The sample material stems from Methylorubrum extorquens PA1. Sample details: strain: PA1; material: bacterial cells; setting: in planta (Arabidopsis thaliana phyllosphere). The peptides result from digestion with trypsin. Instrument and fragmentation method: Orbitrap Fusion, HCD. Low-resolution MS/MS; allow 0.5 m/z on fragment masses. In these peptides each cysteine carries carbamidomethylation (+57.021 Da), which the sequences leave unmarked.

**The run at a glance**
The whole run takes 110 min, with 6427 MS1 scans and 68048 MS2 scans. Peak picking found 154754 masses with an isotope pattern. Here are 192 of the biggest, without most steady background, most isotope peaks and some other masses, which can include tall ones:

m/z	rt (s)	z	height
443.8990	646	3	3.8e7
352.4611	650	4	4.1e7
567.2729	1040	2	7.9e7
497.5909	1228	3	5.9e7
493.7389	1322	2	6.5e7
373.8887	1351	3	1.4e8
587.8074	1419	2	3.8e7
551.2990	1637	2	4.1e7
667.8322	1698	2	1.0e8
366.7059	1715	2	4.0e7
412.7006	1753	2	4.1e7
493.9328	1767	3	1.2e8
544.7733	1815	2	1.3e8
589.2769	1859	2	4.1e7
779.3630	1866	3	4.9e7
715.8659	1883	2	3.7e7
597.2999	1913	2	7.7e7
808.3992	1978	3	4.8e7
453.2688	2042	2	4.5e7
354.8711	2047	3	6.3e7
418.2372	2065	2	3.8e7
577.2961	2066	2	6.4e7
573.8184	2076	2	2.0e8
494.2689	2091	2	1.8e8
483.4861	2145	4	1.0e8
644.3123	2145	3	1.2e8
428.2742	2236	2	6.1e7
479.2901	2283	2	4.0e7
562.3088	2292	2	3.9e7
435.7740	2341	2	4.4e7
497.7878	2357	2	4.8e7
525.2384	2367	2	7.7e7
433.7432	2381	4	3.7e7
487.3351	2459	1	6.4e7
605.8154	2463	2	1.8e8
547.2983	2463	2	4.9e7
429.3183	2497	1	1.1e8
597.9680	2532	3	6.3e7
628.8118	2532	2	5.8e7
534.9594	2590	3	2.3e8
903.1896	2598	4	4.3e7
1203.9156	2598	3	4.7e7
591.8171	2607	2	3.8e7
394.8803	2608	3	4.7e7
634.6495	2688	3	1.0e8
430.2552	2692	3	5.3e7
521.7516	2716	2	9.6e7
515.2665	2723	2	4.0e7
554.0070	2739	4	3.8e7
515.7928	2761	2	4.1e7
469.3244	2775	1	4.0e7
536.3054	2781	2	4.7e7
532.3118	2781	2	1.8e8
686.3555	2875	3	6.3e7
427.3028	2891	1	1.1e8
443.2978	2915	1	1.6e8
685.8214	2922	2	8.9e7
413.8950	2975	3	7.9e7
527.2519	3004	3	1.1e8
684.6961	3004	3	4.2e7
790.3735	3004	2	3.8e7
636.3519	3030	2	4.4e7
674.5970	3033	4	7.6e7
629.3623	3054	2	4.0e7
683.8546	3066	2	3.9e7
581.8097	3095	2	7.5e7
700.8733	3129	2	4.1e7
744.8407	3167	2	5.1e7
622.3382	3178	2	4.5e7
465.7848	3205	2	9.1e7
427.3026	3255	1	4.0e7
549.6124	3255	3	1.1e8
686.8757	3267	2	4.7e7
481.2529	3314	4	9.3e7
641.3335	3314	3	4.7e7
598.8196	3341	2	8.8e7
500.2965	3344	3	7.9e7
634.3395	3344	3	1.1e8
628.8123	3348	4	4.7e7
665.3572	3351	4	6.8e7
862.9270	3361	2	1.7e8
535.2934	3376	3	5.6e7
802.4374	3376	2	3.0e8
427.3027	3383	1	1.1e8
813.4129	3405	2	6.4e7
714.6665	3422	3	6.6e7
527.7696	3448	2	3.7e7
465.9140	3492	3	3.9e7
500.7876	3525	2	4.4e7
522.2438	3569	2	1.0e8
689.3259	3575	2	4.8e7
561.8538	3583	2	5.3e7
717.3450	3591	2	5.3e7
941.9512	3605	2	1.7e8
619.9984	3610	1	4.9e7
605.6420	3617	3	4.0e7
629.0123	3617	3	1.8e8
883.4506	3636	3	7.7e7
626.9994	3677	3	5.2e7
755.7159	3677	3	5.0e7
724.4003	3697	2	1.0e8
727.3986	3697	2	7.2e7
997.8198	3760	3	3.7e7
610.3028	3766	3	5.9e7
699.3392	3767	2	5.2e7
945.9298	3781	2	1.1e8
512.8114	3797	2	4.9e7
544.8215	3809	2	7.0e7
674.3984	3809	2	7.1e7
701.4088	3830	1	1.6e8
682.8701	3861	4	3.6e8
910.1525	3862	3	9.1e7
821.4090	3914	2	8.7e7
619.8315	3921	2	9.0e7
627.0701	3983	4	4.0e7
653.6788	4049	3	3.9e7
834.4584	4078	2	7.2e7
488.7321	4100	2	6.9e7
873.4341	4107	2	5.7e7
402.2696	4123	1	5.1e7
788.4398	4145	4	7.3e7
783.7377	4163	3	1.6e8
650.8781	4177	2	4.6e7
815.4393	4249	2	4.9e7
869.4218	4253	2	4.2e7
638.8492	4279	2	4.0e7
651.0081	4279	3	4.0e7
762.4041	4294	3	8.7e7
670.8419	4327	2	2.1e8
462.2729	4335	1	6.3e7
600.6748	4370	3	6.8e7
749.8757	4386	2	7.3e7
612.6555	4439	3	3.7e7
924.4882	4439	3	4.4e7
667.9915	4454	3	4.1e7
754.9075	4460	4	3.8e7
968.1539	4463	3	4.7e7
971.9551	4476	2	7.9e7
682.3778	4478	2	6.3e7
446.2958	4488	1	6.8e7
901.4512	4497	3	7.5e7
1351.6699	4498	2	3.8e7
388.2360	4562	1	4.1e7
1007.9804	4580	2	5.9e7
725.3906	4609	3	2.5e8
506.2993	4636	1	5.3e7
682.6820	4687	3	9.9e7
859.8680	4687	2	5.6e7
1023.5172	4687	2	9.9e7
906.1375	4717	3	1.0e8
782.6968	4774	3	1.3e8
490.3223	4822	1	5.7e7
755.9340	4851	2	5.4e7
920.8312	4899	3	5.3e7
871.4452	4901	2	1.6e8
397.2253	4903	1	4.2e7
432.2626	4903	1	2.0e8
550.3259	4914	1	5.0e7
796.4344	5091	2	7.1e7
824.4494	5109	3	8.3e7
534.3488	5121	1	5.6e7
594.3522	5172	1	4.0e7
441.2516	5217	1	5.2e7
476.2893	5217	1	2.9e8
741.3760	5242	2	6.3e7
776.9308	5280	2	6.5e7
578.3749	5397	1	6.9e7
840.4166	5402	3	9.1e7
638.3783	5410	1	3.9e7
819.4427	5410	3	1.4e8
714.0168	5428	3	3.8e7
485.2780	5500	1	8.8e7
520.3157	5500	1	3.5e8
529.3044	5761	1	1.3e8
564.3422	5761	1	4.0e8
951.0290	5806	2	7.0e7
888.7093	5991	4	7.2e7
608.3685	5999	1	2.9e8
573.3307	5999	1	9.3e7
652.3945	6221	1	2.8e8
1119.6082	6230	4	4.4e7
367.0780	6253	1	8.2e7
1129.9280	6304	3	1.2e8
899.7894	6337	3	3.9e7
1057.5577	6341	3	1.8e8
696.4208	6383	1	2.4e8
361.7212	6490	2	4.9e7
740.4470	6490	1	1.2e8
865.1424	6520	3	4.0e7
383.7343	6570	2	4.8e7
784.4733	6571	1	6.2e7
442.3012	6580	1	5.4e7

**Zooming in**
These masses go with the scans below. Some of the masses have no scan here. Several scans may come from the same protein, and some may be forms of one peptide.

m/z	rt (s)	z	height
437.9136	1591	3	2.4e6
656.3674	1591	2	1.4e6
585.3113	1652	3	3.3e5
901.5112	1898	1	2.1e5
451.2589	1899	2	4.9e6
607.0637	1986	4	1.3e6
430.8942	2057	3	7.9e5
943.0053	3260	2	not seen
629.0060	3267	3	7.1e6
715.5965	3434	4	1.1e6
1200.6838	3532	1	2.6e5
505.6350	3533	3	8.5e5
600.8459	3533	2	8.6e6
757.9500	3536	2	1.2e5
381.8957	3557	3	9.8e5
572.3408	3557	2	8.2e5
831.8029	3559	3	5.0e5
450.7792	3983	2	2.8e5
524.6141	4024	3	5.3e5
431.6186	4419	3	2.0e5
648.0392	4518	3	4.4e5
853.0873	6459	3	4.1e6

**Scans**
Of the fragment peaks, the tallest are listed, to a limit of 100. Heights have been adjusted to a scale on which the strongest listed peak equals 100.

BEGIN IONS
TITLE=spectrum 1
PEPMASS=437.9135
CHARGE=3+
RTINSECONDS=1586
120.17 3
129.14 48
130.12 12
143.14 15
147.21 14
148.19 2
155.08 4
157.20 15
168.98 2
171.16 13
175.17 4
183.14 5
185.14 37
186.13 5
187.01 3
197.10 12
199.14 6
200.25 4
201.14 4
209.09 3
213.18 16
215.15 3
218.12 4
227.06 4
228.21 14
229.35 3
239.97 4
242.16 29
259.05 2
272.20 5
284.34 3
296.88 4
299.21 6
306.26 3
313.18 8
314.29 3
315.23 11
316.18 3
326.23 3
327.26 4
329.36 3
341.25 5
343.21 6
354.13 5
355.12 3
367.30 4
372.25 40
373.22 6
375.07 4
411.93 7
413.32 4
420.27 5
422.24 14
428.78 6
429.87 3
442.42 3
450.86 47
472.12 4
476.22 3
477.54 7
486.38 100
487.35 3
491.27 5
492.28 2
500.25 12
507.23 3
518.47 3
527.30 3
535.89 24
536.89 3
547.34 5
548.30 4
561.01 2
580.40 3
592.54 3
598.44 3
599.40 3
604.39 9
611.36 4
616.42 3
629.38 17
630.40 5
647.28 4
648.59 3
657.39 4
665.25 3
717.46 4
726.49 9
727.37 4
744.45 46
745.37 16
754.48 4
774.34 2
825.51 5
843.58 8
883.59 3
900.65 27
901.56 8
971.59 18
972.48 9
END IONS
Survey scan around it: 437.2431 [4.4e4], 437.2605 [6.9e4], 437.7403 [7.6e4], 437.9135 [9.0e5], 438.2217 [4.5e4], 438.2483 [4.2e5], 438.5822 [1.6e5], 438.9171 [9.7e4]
Candidate: GALVAGVDEKGPAK
Confidence: very strong, 99%
Fragment matches: {"486.38": "y10 2+", "129.14": "b2", "450.86": "y9 2+", "744.45": "y7", "372.25": "y4", "242.16": "b3", "900.65": "y9", "535.89": "y11 2+", "971.59": "y10", "629.38": "y6", "745.37": "y7 isotope", "147.21": "y1", "422.24": "y8 2+", "171.16": "b4 2+", "500.25": "y5", "315.23": "y3", "972.48": "y10 isotope", "843.58": "y8", "901.56": "y9 isotope", "373.22": "y4 isotope", "341.25": "b4", "630.40": "y6 isotope", "218.12": "y2", "611.36": "y6-H2O"}

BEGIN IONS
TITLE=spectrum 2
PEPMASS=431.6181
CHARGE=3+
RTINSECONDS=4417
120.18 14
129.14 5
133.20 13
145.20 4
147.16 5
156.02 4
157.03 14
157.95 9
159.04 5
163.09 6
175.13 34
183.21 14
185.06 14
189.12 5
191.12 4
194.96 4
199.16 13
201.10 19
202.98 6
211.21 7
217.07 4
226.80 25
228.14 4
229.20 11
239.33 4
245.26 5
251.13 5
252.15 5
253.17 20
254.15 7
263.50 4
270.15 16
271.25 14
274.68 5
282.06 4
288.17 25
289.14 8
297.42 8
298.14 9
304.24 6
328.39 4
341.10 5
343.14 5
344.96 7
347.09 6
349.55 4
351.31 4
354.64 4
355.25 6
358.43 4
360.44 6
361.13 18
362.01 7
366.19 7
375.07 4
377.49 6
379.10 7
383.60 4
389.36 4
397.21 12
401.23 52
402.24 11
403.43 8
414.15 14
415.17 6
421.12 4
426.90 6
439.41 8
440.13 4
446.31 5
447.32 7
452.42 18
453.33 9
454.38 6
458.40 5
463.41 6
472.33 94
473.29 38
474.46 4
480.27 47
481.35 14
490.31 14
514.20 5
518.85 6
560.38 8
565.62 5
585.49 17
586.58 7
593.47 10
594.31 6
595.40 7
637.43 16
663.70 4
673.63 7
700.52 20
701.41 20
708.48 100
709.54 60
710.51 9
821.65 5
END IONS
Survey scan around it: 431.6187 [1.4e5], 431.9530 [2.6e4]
Candidate: IRPILDIAILR
Confidence: very strong, 99%
Fragment matches: {"708.48": "b6", "472.33": "y4", "709.54": "b6 isotope", "401.23": "y3", "480.27": "b4", "473.29": "y4 isotope", "175.13": "y1", "288.17": "y2", "253.17": "b2-NH3", "700.52": "y6", "585.49": "y5", "270.15": "b2", "481.35": "b4 isotope", "402.24": "y3 isotope", "593.47": "b5", "586.58": "y5 isotope"}

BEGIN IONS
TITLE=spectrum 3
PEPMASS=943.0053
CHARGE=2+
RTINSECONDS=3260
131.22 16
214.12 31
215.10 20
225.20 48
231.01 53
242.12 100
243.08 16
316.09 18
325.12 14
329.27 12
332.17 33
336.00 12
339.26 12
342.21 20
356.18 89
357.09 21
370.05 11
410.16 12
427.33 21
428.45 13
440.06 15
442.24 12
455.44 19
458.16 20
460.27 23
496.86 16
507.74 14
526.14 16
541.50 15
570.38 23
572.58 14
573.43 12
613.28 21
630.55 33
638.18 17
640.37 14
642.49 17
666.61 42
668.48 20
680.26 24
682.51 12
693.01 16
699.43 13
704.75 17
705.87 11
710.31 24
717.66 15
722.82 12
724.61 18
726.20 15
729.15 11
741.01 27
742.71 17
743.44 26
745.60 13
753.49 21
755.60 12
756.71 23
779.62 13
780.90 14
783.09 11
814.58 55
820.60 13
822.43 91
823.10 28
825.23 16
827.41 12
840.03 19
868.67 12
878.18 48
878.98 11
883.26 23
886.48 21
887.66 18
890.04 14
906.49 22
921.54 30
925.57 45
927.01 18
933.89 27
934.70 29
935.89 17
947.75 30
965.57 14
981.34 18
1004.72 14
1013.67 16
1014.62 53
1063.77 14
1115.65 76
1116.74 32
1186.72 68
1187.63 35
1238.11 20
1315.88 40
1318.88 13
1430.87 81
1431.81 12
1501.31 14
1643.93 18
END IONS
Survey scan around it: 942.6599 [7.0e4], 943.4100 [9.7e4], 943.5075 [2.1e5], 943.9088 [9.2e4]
Candidate: IQNVDEATAEALGLKGGAK
Confidence: very strong, 99%
Fragment matches: {"242.12": "b2", "822.43": "y17 2+", "356.18": "b3", "1430.87": "y15", "1115.65": "y12", "1186.72": "y13", "814.58": "y9", "1014.62": "y11", "225.20": "b2-NH3", "1315.88": "y14", "1187.63": "y13 isotope", "332.17": "y4", "630.55": "y7", "1116.74": "y12 isotope", "214.12": "a2", "933.89": "precursor-H2O 2+", "743.44": "y8", "570.38": "b5", "460.27": "y5", "357.09": "b3 isotope", "886.48": "y18 2+", "427.33": "a4", "455.44": "b4", "1643.93": "y17", "699.43": "b6", "339.26": "b3-NH3", "442.24": "y5-H2O", "1431.81": "y15 isotope", "573.43": "y6"}

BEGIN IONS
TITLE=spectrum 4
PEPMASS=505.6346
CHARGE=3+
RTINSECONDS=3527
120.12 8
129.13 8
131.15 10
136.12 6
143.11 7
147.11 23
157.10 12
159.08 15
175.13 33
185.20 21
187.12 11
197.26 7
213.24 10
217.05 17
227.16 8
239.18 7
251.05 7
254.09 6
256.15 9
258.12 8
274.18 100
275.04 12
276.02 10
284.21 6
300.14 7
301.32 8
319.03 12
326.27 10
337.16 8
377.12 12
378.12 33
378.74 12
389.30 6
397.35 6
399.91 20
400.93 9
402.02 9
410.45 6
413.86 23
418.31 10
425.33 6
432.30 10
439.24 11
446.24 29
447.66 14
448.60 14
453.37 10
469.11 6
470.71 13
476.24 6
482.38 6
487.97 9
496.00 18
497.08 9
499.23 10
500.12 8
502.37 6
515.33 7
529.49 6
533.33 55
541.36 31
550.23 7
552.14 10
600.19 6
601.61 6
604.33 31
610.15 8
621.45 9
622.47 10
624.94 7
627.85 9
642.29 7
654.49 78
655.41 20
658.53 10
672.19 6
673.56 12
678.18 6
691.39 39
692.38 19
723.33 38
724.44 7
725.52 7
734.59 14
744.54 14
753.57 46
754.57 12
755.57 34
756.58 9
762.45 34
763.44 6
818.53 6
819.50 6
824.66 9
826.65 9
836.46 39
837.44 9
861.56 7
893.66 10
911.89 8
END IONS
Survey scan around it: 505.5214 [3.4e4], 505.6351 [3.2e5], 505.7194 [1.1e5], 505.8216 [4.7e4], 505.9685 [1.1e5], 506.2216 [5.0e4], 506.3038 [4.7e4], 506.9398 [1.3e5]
Candidate: KSVLLLVASASGDVR
Confidence: very strong, 99%
Fragment matches: {"274.18": "y2", "654.49": "b6", "533.33": "y5", "753.57": "b7", "691.39": "y7", "762.45": "y8", "175.13": "y1", "541.36": "b5", "604.33": "y6", "446.24": "y4", "655.41": "b6 isotope", "692.38": "y7 isotope", "157.10": "y1-H2O", "754.57": "b7 isotope", "893.66": "b9-H2O", "824.66": "b8", "621.45": "b13 2+", "487.97": "y10 2+", "515.33": "y5-H2O", "861.56": "y9", "389.30": "y3", "763.44": "y8 isotope"}

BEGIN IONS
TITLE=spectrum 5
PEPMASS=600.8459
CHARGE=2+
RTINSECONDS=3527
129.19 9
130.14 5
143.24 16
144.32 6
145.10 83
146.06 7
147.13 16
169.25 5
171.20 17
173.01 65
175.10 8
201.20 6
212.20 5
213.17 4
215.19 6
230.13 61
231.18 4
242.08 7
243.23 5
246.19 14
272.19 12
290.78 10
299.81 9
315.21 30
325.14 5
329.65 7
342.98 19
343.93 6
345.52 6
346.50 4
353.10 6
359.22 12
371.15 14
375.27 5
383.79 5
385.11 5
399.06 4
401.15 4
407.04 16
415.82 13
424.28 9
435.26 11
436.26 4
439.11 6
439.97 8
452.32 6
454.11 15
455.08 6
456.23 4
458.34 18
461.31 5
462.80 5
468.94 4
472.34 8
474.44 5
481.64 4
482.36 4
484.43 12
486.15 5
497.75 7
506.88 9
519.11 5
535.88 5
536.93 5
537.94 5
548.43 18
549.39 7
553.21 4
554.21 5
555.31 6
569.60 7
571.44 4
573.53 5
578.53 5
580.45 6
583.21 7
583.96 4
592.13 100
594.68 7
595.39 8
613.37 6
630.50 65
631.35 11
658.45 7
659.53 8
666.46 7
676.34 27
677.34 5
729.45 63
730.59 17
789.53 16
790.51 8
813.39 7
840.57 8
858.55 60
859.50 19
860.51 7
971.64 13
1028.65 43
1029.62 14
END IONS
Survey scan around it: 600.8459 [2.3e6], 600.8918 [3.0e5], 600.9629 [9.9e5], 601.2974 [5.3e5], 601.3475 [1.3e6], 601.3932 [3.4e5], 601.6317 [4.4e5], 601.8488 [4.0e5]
Candidate: TAGLEVGDVIVK
Confidence: very strong, 99%
Fragment matches: {"592.13": "precursor-H2O 2+", "145.10": "a2", "173.01": "b2", "630.50": "y6", "729.45": "y7", "230.13": "b3", "858.55": "y8", "1028.65": "y10", "315.21": "a4", "859.50": "y8 isotope", "458.34": "y4", "730.59": "y7 isotope", "147.13": "y1", "1029.62": "y10 isotope", "246.19": "y2", "971.64": "y9", "359.22": "y3", "631.35": "y6 isotope", "129.19": "y1-H2O", "472.34": "b5", "840.57": "y8-H2O", "613.37": "y6-NH3", "212.20": "b3-H2O", "325.14": "b4-H2O", "571.44": "b6"}

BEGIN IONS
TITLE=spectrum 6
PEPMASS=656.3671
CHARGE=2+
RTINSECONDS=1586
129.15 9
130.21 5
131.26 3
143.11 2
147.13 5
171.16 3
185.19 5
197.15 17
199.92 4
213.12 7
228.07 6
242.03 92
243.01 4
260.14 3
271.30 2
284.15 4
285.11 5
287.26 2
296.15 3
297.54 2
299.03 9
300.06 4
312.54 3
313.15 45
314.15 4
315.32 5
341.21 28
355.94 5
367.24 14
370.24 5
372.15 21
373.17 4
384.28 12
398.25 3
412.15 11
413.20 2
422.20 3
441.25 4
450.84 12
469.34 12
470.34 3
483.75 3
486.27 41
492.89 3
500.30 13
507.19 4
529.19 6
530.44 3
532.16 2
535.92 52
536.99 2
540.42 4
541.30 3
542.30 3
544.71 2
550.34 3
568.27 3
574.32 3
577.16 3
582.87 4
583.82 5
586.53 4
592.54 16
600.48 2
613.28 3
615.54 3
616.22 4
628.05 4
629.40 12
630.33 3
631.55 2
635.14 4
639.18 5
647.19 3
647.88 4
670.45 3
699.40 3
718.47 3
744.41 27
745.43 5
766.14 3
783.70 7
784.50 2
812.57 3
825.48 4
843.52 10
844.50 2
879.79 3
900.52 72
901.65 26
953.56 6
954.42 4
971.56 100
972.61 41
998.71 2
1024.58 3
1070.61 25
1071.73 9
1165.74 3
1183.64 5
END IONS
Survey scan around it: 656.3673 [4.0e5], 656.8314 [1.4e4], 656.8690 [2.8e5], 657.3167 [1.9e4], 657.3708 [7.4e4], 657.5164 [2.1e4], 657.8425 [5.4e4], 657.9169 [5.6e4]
Same neutral mass as scan 1, at another charge and at about the same time. Recurring here: that scan's y6, y7, y8, y9, y9 2+, y10, y10 2+ and y11 2+.
Candidate: GALVAGVDEKGPAK
Confidence: very strong, 99%
Fragment matches: {"971.56": "y10", "242.03": "b3", "900.52": "y9", "535.92": "y11 2+", "972.61": "y10 isotope", "486.27": "y10 2+", "341.21": "b4", "744.41": "y7", "901.65": "y9 isotope", "1070.61": "y11", "372.15": "y4", "592.54": "y12 2+", "500.30": "y5", "384.28": "a5", "450.84": "y9 2+", "469.34": "b6", "629.40": "y6", "412.15": "b5", "843.52": "y8", "129.15": "b2 or y1-H2O", "1071.73": "y11 isotope", "953.56": "y10-H2O", "315.32": "y3", "745.43": "y7 isotope", "147.13": "y1", "1183.64": "y12", "540.42": "a7", "373.17": "y4 isotope", "825.48": "y8-H2O", "630.33": "y6 isotope", "550.34": "b7-H2O", "470.34": "b6 isotope", "812.57": "b9", "413.20": "b5 isotope", "844.50": "y8 isotope"}

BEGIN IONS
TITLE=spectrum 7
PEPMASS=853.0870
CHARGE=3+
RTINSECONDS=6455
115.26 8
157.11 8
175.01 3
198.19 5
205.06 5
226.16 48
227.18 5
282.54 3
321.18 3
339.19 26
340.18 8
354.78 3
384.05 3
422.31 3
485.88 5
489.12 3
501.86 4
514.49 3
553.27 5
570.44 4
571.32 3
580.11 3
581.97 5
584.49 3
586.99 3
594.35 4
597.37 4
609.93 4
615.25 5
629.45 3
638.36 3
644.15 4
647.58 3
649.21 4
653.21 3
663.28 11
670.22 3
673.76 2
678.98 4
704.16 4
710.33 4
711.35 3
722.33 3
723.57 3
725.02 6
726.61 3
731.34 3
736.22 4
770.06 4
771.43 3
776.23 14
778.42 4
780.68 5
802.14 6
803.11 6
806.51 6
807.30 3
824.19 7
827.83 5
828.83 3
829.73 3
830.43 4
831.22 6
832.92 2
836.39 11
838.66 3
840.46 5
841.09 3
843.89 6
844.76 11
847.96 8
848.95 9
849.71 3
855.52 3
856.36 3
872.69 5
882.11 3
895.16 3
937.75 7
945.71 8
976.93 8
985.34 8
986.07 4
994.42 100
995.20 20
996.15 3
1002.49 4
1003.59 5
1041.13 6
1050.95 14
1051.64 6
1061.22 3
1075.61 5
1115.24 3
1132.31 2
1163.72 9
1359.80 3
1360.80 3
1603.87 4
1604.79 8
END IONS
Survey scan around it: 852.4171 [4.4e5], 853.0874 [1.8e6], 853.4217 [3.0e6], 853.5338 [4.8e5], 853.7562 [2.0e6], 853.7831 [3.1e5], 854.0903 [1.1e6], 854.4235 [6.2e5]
Candidate: TMPQLPQGTPFEDLFEEFFKR
Confidence: very strong, 99%
Fragment matches: {"994.42": "y16 2+", "1050.95": "y17 2+", "844.76": "y13-NH3 2+", "836.39": "b8-NH3", "663.28": "y16 3+", "1051.64": "b10", "553.27": "b5-H2O", "205.06": "a2", "597.37": "y4", "1603.87": "y12", "1002.49": "y7", "1359.80": "y10", "1360.80": "y10 isotope", "855.52": "y6", "175.01": "y1"}

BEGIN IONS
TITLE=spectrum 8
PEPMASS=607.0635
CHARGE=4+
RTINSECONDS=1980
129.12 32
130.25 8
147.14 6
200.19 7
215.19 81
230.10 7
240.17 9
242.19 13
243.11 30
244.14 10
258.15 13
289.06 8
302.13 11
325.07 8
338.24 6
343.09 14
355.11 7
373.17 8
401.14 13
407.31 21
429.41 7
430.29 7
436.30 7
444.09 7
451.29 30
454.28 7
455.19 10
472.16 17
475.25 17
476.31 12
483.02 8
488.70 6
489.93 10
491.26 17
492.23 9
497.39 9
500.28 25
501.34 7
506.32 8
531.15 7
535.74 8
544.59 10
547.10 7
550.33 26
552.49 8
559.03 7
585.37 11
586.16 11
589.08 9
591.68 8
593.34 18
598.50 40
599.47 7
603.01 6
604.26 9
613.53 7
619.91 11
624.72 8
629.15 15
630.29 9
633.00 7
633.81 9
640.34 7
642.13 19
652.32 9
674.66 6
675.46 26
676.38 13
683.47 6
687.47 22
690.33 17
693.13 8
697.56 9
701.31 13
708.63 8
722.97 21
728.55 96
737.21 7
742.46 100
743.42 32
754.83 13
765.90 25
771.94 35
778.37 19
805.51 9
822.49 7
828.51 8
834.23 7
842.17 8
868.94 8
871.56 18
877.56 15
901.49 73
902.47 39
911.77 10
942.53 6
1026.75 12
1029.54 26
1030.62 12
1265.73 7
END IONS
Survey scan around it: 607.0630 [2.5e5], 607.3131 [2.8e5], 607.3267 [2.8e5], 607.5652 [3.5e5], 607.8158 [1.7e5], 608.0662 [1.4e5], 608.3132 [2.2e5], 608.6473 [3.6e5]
Candidate: LEDGEKAQVANLKQPEAESVNR
Confidence: very strong, 99%
Fragment matches: {"728.55": "y13 2+", "215.19": "a2", "901.49": "y8", "902.47": "y8 isotope", "243.11": "b2", "451.29": "y8 2+", "675.46": "y6", "1029.54": "y9", "871.56": "b8", "475.25": "y4", "877.56": "y16 2+", "676.38": "y6 isotope", "1030.62": "y9 isotope", "911.77": "b17 2+", "604.26": "y5", "842.17": "y15 2+", "693.13": "y12 2+", "436.30": "b8 2+", "942.53": "a9", "338.24": "y6 2+"}

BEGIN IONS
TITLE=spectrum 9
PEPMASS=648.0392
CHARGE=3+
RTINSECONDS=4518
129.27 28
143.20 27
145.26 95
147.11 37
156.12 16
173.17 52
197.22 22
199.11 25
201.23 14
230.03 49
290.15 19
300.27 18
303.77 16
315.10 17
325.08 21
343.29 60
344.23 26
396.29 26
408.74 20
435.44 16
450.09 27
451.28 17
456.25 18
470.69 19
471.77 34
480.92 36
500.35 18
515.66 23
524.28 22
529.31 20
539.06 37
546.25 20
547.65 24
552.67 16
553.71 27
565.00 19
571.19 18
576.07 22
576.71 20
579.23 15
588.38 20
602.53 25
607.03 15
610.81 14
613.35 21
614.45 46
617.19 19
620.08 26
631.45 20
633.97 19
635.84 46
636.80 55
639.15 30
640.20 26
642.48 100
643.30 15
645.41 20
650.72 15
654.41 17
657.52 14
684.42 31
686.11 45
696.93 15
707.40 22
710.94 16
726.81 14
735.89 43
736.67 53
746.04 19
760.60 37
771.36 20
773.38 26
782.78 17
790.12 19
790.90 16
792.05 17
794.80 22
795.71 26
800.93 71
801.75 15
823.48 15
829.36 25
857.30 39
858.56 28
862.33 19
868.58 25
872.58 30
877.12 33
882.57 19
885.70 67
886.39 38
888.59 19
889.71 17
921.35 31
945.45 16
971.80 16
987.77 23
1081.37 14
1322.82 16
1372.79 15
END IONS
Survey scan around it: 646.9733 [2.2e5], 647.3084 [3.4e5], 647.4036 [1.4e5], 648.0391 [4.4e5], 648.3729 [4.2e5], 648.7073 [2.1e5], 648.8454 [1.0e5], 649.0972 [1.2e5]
Against scan 5, the neutral mass is about 741.42 Da heavier. Recurring here: scan 5's b2, b3, b6 and y1. Moved by the same mass: that scan's y2 to 987.77 (y9 here).
Candidate: TAGLEVGDVIVKFNGVPVK
Confidence: very strong, 99%
Fragment matches: {"642.48": "precursor-H2O 3+", "145.26": "a2", "800.93": "y15 2+ or b16 2+", "885.70": "y17 2+", "343.29": "y3 or b4", "173.17": "b2", "230.03": "b3", "614.45": "y18 3+", "735.89": "y14 2+", "857.30": "y16 2+", "147.11": "y1", "760.60": "y7", "921.35": "y18 2+", "987.77": "y9", "613.35": "y6", "888.59": "y8", "571.19": "b6"}

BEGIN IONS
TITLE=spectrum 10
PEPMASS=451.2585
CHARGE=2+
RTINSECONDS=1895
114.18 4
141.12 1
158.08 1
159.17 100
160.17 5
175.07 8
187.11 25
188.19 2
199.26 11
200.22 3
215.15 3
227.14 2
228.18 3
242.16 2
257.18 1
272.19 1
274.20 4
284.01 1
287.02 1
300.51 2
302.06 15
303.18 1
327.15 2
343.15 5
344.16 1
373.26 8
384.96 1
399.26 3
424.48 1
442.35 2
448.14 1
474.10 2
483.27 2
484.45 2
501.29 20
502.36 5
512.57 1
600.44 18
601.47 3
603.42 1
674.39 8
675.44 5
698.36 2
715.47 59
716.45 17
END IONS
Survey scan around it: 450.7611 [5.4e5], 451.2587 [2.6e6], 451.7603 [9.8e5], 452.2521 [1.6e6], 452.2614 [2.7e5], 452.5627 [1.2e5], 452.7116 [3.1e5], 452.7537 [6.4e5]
Candidate: SVDVQVVR
Confidence: very strong, 99%
Fragment matches: {"159.17": "a2", "715.47": "y6", "187.11": "b2", "501.29": "y4", "600.44": "y5", "716.45": "y6 isotope", "302.06": "b3", "175.07": "y1", "373.26": "y3", "502.36": "y4 isotope", "601.47": "y5 isotope", "483.27": "y4-H2O", "698.36": "y6-NH3"}

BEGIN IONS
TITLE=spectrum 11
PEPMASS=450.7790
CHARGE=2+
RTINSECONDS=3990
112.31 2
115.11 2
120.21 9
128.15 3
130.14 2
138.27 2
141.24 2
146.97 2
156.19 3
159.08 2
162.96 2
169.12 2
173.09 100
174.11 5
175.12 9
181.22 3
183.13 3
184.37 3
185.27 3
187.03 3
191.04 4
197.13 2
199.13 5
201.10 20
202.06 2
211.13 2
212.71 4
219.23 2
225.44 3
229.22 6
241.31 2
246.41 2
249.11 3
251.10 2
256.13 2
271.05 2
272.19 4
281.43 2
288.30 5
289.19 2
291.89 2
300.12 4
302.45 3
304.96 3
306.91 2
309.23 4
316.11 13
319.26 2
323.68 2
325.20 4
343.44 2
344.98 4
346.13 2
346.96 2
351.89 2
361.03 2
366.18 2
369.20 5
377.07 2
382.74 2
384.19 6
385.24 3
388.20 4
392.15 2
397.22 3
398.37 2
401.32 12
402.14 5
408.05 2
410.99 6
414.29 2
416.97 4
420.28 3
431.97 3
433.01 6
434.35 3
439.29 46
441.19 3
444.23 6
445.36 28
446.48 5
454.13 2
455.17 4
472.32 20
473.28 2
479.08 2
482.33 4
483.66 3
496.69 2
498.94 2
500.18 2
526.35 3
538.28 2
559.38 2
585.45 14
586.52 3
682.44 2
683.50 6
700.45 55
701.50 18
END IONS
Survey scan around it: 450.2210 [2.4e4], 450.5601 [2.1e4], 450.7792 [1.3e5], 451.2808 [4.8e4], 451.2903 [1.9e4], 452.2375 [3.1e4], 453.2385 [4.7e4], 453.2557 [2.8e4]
Candidate: SIDLALLR
Confidence: strong, 95%
Fragment matches: {"173.09": "a2", "700.45": "y6", "472.32": "y4", "201.10": "b2", "701.50": "y6 isotope", "585.45": "y5", "316.11": "b3", "401.32": "y3", "175.12": "y1", "402.14": "y3 isotope", "482.33": "b5-H2O", "586.52": "y5 isotope", "183.13": "b2-H2O", "682.44": "y6-H2O", "500.18": "b5", "473.28": "y4 isotope"}

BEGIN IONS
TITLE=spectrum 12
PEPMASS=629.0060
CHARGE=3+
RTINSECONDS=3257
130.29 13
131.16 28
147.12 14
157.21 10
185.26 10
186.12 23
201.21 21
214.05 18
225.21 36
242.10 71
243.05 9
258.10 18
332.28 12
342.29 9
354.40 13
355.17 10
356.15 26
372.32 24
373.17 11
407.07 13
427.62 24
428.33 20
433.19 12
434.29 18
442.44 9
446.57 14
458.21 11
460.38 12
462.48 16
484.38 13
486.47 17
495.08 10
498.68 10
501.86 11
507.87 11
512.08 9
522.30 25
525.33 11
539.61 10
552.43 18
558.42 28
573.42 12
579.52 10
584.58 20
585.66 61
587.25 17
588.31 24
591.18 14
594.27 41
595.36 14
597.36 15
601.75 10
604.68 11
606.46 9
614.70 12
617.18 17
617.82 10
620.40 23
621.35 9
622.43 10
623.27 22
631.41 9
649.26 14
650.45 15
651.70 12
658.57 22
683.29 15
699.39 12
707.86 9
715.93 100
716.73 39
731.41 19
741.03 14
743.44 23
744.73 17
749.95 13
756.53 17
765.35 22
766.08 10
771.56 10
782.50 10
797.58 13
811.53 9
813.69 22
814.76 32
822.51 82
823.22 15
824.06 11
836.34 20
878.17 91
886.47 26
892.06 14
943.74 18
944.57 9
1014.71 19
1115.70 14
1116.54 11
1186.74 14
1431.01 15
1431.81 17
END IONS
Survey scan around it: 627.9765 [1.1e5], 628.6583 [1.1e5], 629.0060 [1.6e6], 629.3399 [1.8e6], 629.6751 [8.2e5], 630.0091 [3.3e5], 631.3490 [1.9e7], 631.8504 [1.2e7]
The same neutral mass as scan 3, at another charge and at about the same time. Shared peaks include that scan's y6, y8, y9, y11, y12, y13, y17 2+ and y18 2+.
Candidate: IQNVDEATAEALGLKGGAK
Confidence: very strong, 99%
Fragment matches: {"715.93": "y15 2+", "822.51": "y17 2+", "242.10": "b2", "594.27": "y13 2+", "225.21": "b2-NH3", "814.76": "y9", "558.42": "y12 2+", "886.47": "y18 2+", "356.15": "b3", "743.44": "y8", "658.57": "y14 2+", "765.35": "y16 2+", "623.27": "precursor-H2O 3+", "1014.71": "y11", "258.10": "y3-NH3", "214.05": "a2", "1115.70": "y12", "1186.74": "y13", "147.12": "y1", "332.28": "y4", "573.42": "y6", "699.39": "b6", "460.38": "y5", "507.87": "y11 2+", "1116.54": "y12 isotope"}

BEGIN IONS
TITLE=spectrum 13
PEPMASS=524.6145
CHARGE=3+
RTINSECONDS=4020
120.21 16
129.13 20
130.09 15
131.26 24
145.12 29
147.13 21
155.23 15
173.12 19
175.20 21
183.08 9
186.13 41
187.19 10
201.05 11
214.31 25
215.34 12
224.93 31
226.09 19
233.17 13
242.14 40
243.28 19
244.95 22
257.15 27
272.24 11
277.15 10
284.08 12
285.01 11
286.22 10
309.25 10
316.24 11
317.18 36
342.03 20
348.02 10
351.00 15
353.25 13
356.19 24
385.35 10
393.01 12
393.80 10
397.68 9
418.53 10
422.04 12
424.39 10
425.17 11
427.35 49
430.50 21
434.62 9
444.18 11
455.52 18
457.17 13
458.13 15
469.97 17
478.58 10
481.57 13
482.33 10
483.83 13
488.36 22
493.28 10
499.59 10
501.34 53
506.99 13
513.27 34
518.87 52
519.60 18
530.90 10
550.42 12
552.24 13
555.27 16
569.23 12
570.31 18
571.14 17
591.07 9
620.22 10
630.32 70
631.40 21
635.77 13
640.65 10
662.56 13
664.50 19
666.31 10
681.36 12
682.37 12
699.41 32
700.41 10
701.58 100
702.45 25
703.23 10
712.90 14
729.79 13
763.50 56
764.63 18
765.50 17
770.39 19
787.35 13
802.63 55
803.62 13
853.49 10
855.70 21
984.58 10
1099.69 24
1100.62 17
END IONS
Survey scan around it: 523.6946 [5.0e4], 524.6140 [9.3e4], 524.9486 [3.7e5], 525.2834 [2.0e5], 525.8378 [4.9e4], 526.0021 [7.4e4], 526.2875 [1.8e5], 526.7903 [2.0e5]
Compared with scan 3, this peptide measures about 313.17 Da lighter. Recurring here: that scan's b2, b3, b5 and b6. Shifted by that mass: that scan's y5 to 147.13 (y1 here), y7 to 317.18 (y3 here), y9 to 501.34 (y5 here), y11 to 701.58 (y7 here), y12 to 802.63 (y8 here).
Candidate: IQNVDEATAEALGLK
Confidence: very strong, 99%
Fragment matches: {"701.58": "y7", "630.32": "y6", "802.63": "y8", "501.34": "y5", "518.87": "precursor-H2O 3+", "427.35": "b8-H2O 2+", "242.14": "b2", "317.18": "y3", "699.41": "b6", "702.45": "y7 isotope", "356.19": "b3", "147.13": "y1", "631.40": "y6 isotope", "129.13": "y1-H2O", "770.39": "b7", "570.31": "b5", "552.24": "b5-H2O", "803.62": "y8 isotope", "729.79": "y14 2+", "681.36": "b6-H2O", "700.41": "b6 isotope"}

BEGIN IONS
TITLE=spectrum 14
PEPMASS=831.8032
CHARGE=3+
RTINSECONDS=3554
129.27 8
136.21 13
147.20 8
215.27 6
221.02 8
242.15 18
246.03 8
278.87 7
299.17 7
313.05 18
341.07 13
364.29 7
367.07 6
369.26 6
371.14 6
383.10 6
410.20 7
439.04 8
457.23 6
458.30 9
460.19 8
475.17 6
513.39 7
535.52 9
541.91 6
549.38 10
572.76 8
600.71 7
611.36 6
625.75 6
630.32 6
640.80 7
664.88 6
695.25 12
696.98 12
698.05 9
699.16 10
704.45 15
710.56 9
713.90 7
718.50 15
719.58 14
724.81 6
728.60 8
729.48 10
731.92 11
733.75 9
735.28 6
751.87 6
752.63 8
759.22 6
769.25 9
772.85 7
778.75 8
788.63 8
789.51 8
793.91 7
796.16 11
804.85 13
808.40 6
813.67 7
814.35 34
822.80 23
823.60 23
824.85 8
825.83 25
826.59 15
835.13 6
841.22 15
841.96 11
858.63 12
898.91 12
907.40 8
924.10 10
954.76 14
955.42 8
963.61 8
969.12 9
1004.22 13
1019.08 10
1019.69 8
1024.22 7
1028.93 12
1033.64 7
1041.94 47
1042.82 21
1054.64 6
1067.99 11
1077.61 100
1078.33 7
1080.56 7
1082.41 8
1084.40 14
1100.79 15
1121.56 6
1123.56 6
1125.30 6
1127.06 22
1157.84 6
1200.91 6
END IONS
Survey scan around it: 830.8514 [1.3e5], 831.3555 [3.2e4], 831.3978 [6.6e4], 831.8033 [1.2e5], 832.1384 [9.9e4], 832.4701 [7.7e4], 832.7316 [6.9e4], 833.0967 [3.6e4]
Compared with scan 6, this peptide measures about 1181.67 Da heavier. The peaks in common include scan 6's b3, b4 and y1. Moved by the same mass, divided by the ion's charge: that scan's y9 2+ to 1041.94 (y21 2+ here), y11 2+ to 1127.06 (y23 2+ here).
Candidate: GALVAGVDEKGPAKTAGLEVGDVIVK
Confidence: very strong, 99%
Fragment matches: {"1041.94": "y21 2+", "825.83": "precursor-H2O 3+", "1127.06": "y23 2+", "242.15": "b3", "718.50": "y22 3+", "341.07": "b4", "858.63": "y8", "841.96": "y17 2+", "1067.99": "b23 2+ or y22-H2O 2+", "729.48": "y7", "733.75": "b16 2+", "458.30": "y4", "147.20": "y1", "246.03": "y2", "963.61": "y19 2+", "664.88": "y13 2+", "630.32": "y6"}

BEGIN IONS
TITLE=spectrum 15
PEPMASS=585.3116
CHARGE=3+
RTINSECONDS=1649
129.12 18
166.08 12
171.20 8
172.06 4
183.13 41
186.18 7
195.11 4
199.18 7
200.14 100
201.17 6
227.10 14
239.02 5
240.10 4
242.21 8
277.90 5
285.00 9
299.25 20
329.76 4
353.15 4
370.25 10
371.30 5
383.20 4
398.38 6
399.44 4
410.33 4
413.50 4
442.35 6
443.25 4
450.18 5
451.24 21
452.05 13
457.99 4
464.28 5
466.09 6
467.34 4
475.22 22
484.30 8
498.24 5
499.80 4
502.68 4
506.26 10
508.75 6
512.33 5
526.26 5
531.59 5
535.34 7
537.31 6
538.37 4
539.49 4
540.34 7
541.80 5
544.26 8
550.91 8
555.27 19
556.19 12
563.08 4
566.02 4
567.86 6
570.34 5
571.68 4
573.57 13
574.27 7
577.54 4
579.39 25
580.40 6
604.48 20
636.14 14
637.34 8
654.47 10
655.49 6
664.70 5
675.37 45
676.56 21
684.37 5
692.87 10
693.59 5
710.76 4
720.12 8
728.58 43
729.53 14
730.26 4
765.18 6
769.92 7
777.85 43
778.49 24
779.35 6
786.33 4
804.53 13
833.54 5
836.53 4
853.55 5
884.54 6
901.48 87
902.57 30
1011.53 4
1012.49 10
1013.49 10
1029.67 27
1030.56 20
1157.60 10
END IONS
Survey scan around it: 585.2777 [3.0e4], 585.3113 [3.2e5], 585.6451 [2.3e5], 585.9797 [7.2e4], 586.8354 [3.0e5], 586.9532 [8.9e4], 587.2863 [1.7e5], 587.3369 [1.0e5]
Compared with scan 8, the neutral mass is about 671.31 Da lighter. The peaks in common include that scan's y4, y5, y6, y8, y8 2+, y9, y12 2+ and y13 2+. Shifted by that mass: scan 8's b8 to 200.14 (b2 here).
Candidate: AQVANLKQPEAESVNR
Confidence: very strong, 99%
Fragment matches: {"200.14": "b2", "901.48": "y8", "675.37": "y6", "777.85": "y14 2+", "728.58": "y13 2+", "183.13": "b2-NH3", "902.57": "y8 isotope", "1029.67": "y9", "475.22": "y4", "676.56": "y6 isotope", "451.24": "y8 2+", "299.25": "b3", "604.48": "y5", "1030.56": "y9 isotope", "636.14": "y11 2+", "804.53": "y7", "692.87": "y12 2+", "506.26": "y9-H2O 2+", "370.25": "b4", "1157.60": "y10", "1012.49": "y9-NH3", "484.30": "b5", "853.55": "b8"}

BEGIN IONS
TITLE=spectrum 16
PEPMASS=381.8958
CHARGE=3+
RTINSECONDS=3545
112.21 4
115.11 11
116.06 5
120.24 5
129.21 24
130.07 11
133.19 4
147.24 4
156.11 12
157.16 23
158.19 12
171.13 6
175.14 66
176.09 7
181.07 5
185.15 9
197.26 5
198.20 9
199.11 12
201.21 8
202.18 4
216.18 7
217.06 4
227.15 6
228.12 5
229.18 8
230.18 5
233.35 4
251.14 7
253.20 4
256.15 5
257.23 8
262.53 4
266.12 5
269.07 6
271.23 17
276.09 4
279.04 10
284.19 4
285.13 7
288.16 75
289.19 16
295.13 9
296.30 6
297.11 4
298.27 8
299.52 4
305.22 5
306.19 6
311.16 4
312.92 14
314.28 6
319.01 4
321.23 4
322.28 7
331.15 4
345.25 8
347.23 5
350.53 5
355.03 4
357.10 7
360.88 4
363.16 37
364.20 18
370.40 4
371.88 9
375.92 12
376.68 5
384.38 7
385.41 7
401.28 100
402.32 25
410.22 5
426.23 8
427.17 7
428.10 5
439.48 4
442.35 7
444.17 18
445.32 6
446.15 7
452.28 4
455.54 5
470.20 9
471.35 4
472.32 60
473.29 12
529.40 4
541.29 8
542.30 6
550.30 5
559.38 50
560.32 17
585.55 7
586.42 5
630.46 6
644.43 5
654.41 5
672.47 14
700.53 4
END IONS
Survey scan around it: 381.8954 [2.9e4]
Candidate: DSKIDLALLR
Confidence: very strong, 99%
Fragment matches: {"401.28": "y3", "288.16": "y2", "175.14": "y1", "472.32": "y4", "559.38": "b5", "363.16": "b7-H2O 2+", "402.32": "y3 isotope", "157.16": "y1-H2O or b3-H2O 2+", "444.17": "b4", "560.32": "b5 isotope", "271.23": "b5-H2O 2+ or y2-NH3", "672.47": "b6", "473.29": "y4 isotope", "375.92": "precursor-H2O 3+", "185.15": "b2-H2O", "201.21": "y3 2+", "445.32": "b4 isotope", "331.15": "b3"}

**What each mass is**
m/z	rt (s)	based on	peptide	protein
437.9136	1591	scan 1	GALVAGVDEKGPAK	Probable periplasmic serine endoprotease DegP-like (A0AAX3W8X0)
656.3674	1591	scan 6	GALVAGVDEKGPAK	Probable periplasmic serine endoprotease DegP-like (A0AAX3W8X0)
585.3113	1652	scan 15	AQVANLKQPEAESVNR	Probable periplasmic serine endoprotease DegP-like (A0AAX3W8X0)
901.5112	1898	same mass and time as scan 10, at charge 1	SVDVQVVR	Probable periplasmic serine endoprotease DegP-like (A0AAX3W8X0)
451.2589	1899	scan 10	SVDVQVVR	Probable periplasmic serine endoprotease DegP-like (A0AAX3W8X0)
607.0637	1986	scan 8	LEDGEKAQVANLKQPEAESVNR	Probable periplasmic serine endoprotease DegP-like (A0AAX3W8X0)
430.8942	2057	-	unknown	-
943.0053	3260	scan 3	IQNVDEATAEALGLKGGAK	Probable periplasmic serine endoprotease DegP-like (A0AAX3W8X0)
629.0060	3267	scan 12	IQNVDEATAEALGLKGGAK	Probable periplasmic serine endoprotease DegP-like (A0AAX3W8X0)
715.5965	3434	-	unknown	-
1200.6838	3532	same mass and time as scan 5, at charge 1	TAGLEVGDVIVK	Probable periplasmic serine endoprotease DegP-like (A0AAX3W8X0)
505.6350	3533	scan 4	KSVLLLVASASGDVR	Probable periplasmic serine endoprotease DegP-like (A0AAX3W8X0)
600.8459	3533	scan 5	TAGLEVGDVIVK	Probable periplasmic serine endoprotease DegP-like (A0AAX3W8X0)
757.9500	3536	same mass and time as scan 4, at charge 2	KSVLLLVASASGDVR	Probable periplasmic serine endoprotease DegP-like (A0AAX3W8X0)
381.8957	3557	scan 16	DSKIDLALLR	Probable periplasmic serine endoprotease DegP-like (A0AAX3W8X0)
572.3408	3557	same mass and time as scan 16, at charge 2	DSKIDLALLR	Probable periplasmic serine endoprotease DegP-like (A0AAX3W8X0)
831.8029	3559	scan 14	GALVAGVDEKGPAKTAGLEVGDVIVK	Probable periplasmic serine endoprotease DegP-like (A0AAX3W8X0)
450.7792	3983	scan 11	SIDLALLR	a variant or close relative of Probable periplasmic serine endoprotease DegP-like (A0AAX3W8X0)
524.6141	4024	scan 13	IQNVDEATAEALGLK	Probable periplasmic serine endoprotease DegP-like (A0AAX3W8X0)
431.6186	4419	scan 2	IRPILDIAILR	a variant or close relative of Probable periplasmic serine endoprotease DegP-like (A0AAX3W8X0)
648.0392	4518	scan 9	TAGLEVGDVIVKFNGVPVK	Probable periplasmic serine endoprotease DegP-like (A0AAX3W8X0)
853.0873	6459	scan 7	TMPQLPQGTPFEDLFEEFFKR	Probable periplasmic serine endoprotease DegP-like (A0AAX3W8X0)

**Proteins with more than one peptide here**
- Scans 1, 2, 3, 4, 5, 6, 7, 8, 9, 10, 11, 12, 13, 14, 15 and 16: 14 peptides of Probable periplasmic serine endoprotease DegP-like (KEC54_14970, A0AAX3W8X0, Methylorubrum extorquens) or of its close relatives.